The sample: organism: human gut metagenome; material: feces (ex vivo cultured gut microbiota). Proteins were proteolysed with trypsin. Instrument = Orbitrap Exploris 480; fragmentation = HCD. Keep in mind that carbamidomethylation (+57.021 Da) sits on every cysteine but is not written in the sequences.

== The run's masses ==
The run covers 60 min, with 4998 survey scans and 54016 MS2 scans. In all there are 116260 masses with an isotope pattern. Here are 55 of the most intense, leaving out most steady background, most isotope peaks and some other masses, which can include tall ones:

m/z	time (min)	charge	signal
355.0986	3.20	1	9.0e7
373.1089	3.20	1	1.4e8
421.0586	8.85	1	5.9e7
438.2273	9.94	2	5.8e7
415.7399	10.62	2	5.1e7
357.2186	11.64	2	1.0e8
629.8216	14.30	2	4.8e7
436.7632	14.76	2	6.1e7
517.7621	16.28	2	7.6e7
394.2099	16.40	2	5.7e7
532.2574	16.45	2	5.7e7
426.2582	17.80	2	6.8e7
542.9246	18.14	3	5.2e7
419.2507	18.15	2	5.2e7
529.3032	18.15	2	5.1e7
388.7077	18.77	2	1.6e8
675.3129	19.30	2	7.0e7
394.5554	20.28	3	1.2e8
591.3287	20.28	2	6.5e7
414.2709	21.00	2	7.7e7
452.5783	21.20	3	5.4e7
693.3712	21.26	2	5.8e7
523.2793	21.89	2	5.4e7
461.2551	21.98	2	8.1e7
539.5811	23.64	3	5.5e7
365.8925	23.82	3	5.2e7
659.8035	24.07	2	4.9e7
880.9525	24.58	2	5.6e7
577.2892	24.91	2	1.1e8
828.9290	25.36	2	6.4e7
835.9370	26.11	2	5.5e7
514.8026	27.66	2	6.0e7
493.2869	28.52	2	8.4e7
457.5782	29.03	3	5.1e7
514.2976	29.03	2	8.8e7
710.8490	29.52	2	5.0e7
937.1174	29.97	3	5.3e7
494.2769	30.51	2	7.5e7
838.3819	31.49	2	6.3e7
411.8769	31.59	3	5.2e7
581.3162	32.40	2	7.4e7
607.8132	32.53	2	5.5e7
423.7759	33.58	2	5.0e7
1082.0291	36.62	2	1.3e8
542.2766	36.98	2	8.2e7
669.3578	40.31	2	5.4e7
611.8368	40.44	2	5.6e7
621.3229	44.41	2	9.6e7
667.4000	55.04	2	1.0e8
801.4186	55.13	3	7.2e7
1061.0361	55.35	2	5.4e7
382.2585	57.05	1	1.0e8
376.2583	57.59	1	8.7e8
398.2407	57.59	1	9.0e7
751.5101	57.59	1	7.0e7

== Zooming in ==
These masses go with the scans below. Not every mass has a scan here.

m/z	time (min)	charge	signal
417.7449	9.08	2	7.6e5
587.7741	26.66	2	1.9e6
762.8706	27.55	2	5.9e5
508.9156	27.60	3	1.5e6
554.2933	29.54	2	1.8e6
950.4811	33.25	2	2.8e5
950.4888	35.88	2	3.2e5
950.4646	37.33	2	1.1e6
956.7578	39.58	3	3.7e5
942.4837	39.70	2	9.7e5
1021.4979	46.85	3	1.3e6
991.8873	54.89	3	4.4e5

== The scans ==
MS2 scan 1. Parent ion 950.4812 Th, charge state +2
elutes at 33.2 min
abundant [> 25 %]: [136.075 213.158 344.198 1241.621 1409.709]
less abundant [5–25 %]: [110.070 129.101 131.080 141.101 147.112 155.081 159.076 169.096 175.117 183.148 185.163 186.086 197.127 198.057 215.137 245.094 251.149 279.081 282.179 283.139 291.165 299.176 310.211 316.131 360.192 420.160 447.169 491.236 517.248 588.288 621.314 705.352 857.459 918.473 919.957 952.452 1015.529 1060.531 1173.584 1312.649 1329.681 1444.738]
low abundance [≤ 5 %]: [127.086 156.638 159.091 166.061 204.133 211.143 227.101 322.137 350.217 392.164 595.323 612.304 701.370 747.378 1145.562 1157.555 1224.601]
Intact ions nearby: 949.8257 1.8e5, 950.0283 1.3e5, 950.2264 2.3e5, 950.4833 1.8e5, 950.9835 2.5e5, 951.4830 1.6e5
Best candidate: VIMM(+15.99)PAPEGTGVIAGGPMR (medium, 75%); else VIM(+15.99)MPAPEGTGVIAGGPMR (very low, 25%)
Localization is not certain.
Peak assignments (best match): 175.117 (y1) | 517.248 (y5) | 701.370 (y7) | 857.459 (y9) | 1015.529 (y11) | 1241.621 (y13) | 621.314 (y13++) | 1409.709 (y15) | 705.352 (y15++) | 213.158 (b2) | 344.198 (b3) | 491.236 (b4) | 588.288 (b5) | 1312.649 (b13) | 1224.601 (y13-NH3) | 612.304 (y13-H2O++) | 595.323 (b6-CH4SO) | 185.163 (a2) | 918.473 (p-CH4SO++) | 127.086 (int. GP-CO) | 131.080 (int. GT-CO) | 141.101 (int. PA-CO) | 155.081 (int. GP) | 159.076 (int. GT) | 169.096 (int. PA) | 186.086 (int. AGG) | 227.101 (int. PE) | 245.094 (int. M(+15.99)P) | 279.081 (int. MM(+15.99)) | 283.139 (int. AGGP) | 316.131 (int. M(+15.99)PA) | 392.164 (int. IMM(+15.99)) | 447.169 (int. MM(+15.99)PA)

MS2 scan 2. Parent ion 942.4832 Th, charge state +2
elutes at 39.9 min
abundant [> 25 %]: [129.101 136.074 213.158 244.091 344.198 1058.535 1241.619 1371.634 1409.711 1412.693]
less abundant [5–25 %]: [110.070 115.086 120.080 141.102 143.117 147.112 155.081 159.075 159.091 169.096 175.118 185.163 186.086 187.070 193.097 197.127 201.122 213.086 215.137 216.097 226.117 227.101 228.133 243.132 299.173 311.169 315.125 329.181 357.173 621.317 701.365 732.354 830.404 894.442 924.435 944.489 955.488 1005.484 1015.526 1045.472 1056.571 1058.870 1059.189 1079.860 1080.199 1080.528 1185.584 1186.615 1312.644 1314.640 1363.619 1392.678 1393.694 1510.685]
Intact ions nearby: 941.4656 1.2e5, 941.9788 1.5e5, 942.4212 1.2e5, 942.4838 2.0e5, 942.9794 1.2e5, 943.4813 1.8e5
Best candidate: VIMMPAPEGTGVIAGGPMR (fairly high, 90%)
Peak assignments: 175.118 (y1) | 701.365 (y7) | 1015.526 (y11) | 1241.619 (y13) | 621.317 (y13++) | 1312.644 (y14) | 1409.711 (y15) | 213.158 (b2) | 344.198 (b3) | 1392.678 (y15-NH3) | 185.163 (a2) | 186.086 (int. AGG) | 216.097 (int. GTG)

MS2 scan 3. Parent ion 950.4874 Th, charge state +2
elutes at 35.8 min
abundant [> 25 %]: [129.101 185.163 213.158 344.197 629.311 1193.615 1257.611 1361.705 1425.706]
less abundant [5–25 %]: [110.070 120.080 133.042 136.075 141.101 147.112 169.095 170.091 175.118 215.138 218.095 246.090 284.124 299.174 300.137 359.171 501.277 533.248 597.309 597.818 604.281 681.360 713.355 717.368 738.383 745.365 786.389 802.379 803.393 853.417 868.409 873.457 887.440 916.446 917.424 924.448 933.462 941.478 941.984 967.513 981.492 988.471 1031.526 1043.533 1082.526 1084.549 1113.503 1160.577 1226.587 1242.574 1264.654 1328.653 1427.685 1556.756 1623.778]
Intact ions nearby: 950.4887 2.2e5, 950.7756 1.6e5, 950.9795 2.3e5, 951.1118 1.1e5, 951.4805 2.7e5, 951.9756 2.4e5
Relative to scan 2, this peptide measures about 16.01 Da heavier. Shared peaks include that scan's b2, b3 and y1. Shifted by that mass, divided by the ion's charge: scan 2's y7 to 717.368, y11 to 1031.526, y13 to 1257.611, y13++ to 629.311, y14 to 1328.653.
Best candidate: VIMMPAPEGTGVIAGGPM(+15.99)R (fairly high, 90%)
Peak assignments: 175.118 (y1) | 533.248 (y5) | 604.281 (y6) | 717.368 (y7) | 873.457 (y9) | 1031.526 (y11) | 1160.577 (y12) | 1257.611 (y13) | 629.311 (y13++) | 1328.653 (y14) | 1425.706 (y15) | 713.355 (y15++) | 1556.756 (y16) | 213.158 (b2) | 344.197 (b3) | 1193.615 (y13-CH4SO) | 597.309 (y13-CH4SO++) | 1264.654 (y14-CH4SO) | 1361.705 (y15-CH4SO) | 681.360 (y15-CH4SO++) | 1623.778 (y17-CH4SO) | 185.163 (a2) | 941.478 (p-H2O++) | 141.101 (int. PA-CO) | 169.095 (int. PA) | 284.124 (int. PEG) | 300.137 (int. MPA) | 941.984 (p-H2O++ 13C)

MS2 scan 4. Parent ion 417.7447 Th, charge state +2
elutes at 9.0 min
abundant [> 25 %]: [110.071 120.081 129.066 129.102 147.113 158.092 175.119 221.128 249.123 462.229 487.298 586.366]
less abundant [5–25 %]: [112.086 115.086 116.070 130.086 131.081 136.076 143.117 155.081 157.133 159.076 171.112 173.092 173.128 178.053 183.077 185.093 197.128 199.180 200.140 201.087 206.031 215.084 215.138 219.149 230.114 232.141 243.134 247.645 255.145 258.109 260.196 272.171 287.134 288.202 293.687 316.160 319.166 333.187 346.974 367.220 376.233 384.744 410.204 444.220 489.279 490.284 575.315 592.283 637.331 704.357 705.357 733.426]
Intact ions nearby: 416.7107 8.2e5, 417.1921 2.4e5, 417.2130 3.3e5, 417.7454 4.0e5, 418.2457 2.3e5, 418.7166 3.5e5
Best candidate: TFVSKPR (fairly high, 95%)
Peak assignments: 175.119 (y1) | 272.171 (y2) | 487.298 (y4) | 586.366 (y5) | 293.687 (y5++) | 367.220 (y6++) | 249.123 (b2) | 158.092 (y1-NH3) | 255.145 (y2-NH3) | 221.128 (a2) | 112.086 (Imm-R-NH3) | 120.081 (Imm-F)

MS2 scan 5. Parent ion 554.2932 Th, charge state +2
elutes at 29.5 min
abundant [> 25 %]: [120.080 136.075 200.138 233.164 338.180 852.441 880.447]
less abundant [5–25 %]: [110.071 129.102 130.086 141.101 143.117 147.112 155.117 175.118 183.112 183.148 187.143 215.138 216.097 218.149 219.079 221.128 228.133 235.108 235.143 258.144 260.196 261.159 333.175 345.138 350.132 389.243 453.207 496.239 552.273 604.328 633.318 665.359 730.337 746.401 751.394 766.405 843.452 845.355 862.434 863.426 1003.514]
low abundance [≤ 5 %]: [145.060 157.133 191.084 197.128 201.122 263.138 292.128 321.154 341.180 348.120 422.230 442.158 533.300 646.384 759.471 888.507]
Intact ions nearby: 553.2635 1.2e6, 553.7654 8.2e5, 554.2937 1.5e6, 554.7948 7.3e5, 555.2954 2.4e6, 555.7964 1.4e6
Best candidate: NINTLVDYR (high, 99%)
Peak assignments: 175.118 (y1) | 338.180 (y2) | 453.207 (y3) | 552.273 (y4) | 665.359 (y5) | 766.405 (y6) | 880.447 (y7) | 228.133 (b2) | 321.154 (y2-NH3) | 862.434 (y7-H2O) | 863.426 (y7-NH3) | 200.138 (a2) | 136.075 (Imm-Y)

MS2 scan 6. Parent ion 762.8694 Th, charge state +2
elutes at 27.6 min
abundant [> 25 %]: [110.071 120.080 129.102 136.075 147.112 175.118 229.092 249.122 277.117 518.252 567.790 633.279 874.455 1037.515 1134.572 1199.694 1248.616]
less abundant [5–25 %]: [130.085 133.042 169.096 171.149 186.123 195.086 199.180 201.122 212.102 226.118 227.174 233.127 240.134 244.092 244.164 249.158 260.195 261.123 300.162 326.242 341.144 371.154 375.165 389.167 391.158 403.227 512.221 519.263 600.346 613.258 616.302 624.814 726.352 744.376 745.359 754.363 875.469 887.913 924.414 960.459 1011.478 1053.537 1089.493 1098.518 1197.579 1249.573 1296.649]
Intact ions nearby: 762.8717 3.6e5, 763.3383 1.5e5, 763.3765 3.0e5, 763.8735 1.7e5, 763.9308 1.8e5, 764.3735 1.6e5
Best candidate: FENPYLKDDVER (high, 99%)
Peak assignments: 175.118 (y1) | 403.227 (y3) | 518.252 (y4) | 633.279 (y5) | 874.455 (y7) | 1037.515 (y8) | 519.263 (y8++) | 1134.572 (y9) | 567.790 (y9++) | 1248.616 (y10) | 624.814 (y10++) | 277.117 (b2) | 391.158 (b3) | 616.302 (y10-NH3++) | 249.122 (a2) | 754.363 (p-NH3++) | 212.102 (int. NP) | 233.127 (int. PY-CO) | 244.092 (int. EN) | 261.123 (int. PY) | 341.144 (int. ENP) | 375.165 (int. NPY) | 120.080 (Imm-F) | 136.075 (Imm-Y)

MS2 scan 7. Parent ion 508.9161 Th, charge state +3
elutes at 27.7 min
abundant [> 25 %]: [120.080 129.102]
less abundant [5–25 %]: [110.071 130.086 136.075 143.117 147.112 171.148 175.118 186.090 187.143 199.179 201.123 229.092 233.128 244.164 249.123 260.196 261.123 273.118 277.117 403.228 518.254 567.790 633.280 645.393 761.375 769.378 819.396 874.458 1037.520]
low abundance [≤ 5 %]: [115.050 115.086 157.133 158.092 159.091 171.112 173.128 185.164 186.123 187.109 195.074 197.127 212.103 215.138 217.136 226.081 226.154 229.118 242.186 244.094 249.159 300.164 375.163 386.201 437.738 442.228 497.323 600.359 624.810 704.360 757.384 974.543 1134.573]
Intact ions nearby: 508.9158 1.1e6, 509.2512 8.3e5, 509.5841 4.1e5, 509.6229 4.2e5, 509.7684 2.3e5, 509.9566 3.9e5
The same neutral mass as scan 6, in a different charge state and at about the same time. Shared peaks include scan 6's y3, y4, y5, y7, y8, y9, y9++ and y10++.
Best candidate: FENPYLKDDVER (high, 99%)
Peak assignments: 175.118 (y1) | 403.228 (y3) | 518.254 (y4) | 633.280 (y5) | 761.375 (y6) | 874.458 (y7) | 437.738 (y7++) | 1037.520 (y8) | 1134.573 (y9) | 567.790 (y9++) | 624.810 (y10++) | 277.117 (b2) | 158.092 (y1-NH3) | 386.201 (y3-NH3) | 249.123 (a2) | 201.123 (int. VE-CO) | 212.103 (int. NP) | 226.081 (int. EN-H2O) | 229.118 (int. VE) | 233.128 (int. PY-CO) | 242.186 (int. LK) | 244.094 (int. EN) | 261.123 (int. PY) | 375.163 (int. NPY) | 120.080 (Imm-F) | 136.075 (Imm-Y)
Apparently also in the isolation window: GGNVPKDTISNAILK (3+), giving 115.050 (b2) | 147.112 (y1) | 229.092 (b3) | 260.196 (y2) | 645.393 (y6) | 769.378 (b8) | 974.543 (y9)

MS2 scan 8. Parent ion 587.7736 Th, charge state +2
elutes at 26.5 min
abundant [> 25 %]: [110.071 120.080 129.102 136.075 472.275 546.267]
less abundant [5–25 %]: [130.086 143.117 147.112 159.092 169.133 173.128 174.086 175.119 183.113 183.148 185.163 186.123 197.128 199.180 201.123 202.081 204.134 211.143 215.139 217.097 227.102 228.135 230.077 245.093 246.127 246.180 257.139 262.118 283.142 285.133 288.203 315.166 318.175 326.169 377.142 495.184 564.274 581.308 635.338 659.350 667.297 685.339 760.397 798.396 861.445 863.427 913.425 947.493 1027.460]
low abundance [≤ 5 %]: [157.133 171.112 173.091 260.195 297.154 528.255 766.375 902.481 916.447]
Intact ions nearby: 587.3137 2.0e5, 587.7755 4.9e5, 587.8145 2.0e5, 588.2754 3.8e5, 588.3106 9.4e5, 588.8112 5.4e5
Best candidate: FNDYYPEVK (high, 99%)
Peak assignments: 147.112 (y1) | 246.180 (y2) | 472.275 (y4) | 635.338 (y5) | 318.175 (y5++) | 798.396 (y6) | 913.425 (y7) | 1027.460 (y8) | 262.118 (b2) | 377.142 (b3) | 129.102 (y1-H2O) | 130.086 (y1-NH3) | 245.093 (b2-NH3) | 326.169 (int. PEV) | 120.080 (Imm-F) | 136.075 (Imm-Y)
Apparently also in the isolation window: NSLTTLPMGGGK (2+), giving 202.081 (b2) | 204.134 (y2) | 315.166 (b3) | 546.267 (y6) | 659.350 (y7) | 760.397 (y8) | 861.445 (y9)

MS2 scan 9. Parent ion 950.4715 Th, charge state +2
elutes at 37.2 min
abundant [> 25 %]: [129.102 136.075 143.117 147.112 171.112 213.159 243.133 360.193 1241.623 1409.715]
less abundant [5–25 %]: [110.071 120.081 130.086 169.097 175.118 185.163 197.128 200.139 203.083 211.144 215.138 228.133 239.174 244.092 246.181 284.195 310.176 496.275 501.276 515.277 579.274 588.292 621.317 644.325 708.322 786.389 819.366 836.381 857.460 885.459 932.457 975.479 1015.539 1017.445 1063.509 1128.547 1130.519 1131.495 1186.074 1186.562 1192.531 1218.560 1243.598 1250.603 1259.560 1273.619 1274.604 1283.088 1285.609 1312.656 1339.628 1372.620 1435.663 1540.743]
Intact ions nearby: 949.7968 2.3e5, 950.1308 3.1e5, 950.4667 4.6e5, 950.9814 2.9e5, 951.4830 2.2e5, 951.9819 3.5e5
Compared with scan 2, this peptide measures about 15.98 Da heavier. Shared peaks include that scan's b2, y1, y11, y13, y13++ and y15.
Best candidate: VIM(+15.99)MPAPEGTGVIAGGPMR (fairly high, 90%)
Peak assignments: 175.118 (y1) | 857.460 (y9) | 1015.539 (y11) | 1241.623 (y13) | 621.317 (y13++) | 1409.715 (y15) | 1540.743 (y16) | 213.159 (b2) | 360.193 (b3) | 1312.656 (b13) | 185.163 (a2)
Apparently also in the isolation window: AVIESENSAERDQLLENLQEGM(+15.99)EVK (3+), giving 147.112 (y1) | 171.112 (b2) | 246.181 (y2) | 284.195 (b3) | 579.274 (y5) | 708.322 (y6) | 836.381 (y7) | 1063.509 (y9) | 1186.562 (b11)

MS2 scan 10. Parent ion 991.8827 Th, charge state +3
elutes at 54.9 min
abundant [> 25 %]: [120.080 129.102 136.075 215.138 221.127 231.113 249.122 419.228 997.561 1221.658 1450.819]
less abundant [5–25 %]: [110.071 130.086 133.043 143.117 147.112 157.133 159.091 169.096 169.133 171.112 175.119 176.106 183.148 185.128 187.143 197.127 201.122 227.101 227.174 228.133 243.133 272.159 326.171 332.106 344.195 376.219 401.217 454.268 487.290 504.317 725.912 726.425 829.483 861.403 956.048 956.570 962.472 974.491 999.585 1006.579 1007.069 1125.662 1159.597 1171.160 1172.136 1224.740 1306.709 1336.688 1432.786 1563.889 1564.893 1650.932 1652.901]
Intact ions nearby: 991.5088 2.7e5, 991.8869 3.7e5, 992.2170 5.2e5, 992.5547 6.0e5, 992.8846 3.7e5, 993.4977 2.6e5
Best candidate: FTLGITDDVTFLSLPEVKPAPITAAAGTK (high, 99%)
Peak assignments: 147.112 (y1) | 376.219 (y4) | 829.483 (y9) | 997.561 (y11) | 1125.662 (y12) | 1224.740 (y13) | 1450.819 (y15) | 725.912 (y15++) | 1563.889 (y16) | 1650.932 (y17) | 956.048 (y19++) | 1006.579 (y20++) | 1221.658 (y24++) | 1306.709 (y26++) | 249.122 (b2) | 419.228 (b4) | 962.472 (b9) | 129.102 (y1-H2O) | 130.086 (y1-NH3) | 231.113 (b2-H2O) | 344.195 (b3-H2O) | 401.217 (b4-H2O) | 221.127 (a2) | 143.117 (int. LG-CO) | 169.096 (int. PA) | 171.112 (int. LG) | 187.143 (int. TL-CO) | 197.127 (int. TL-H2O) | 201.122 (int. VT) | 215.138 (int. TL) | 227.101 (int. PE) | 272.159 (int. TLG) | 326.171 (int. PEV) | 332.106 (int. TDD) | 454.268 (int. PEVK) | 120.080 (Imm-F) | 1564.893 (y16 13C)

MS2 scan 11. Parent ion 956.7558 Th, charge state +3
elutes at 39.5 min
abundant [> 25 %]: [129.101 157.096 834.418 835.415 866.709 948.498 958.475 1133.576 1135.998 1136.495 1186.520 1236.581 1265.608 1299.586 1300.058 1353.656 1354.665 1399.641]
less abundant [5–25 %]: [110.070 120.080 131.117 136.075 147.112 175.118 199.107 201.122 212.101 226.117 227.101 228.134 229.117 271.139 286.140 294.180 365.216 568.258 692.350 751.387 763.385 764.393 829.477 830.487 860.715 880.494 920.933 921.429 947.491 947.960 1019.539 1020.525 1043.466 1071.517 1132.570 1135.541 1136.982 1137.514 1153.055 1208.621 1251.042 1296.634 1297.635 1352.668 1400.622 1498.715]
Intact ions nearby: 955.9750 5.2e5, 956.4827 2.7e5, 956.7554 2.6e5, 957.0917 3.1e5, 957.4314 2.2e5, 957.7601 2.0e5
Best candidate: GVNPETGEEDERPSCDSEPFSALAFK (fairly high, 90%)
Peak assignments: 147.112 (y1) | 294.180 (y2) | 365.216 (y3) | 880.494 (y8) | 920.933 (y16++) | 1135.998 (y20++) | 1186.520 (y21++) | 1251.042 (y22++) | 1299.586 (y23++) | 866.709 (y23+++) | 157.096 (b2) | 271.139 (b3) | 129.101 (a2) | 120.080 (Imm-F) | 921.429 (y16++ 13C) | 1136.495 (y20++ 13C)
Apparently also in the isolation window: VEESLGYNAIAAGFQGQR (2+), giving 175.118 (y1) | 229.117 (b2) | 692.350 (y6) | 763.385 (y7) | 834.418 (y8) | 1352.668 (y13)

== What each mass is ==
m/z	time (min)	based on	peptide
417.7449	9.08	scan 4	TFVSKPR
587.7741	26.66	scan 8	FNDYYPEVK
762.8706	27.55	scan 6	FENPYLKDDVER
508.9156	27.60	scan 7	FENPYLKDDVER
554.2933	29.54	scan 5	NINTLVDYR
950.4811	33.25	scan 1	VIMM(+15.99)PAPEGTGVIAGGPMR (site uncertain)
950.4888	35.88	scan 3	VIMMPAPEGTGVIAGGPM(+15.99)R
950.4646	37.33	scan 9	VIM(+15.99)MPAPEGTGVIAGGPMR
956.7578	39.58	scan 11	GVNPETGEEDERPSCDSEPFSALAFK
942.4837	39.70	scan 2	VIMMPAPEGTGVIAGGPMR
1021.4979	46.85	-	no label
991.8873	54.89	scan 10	FTLGITDDVTFLSLPEVKPAPITAAAGTK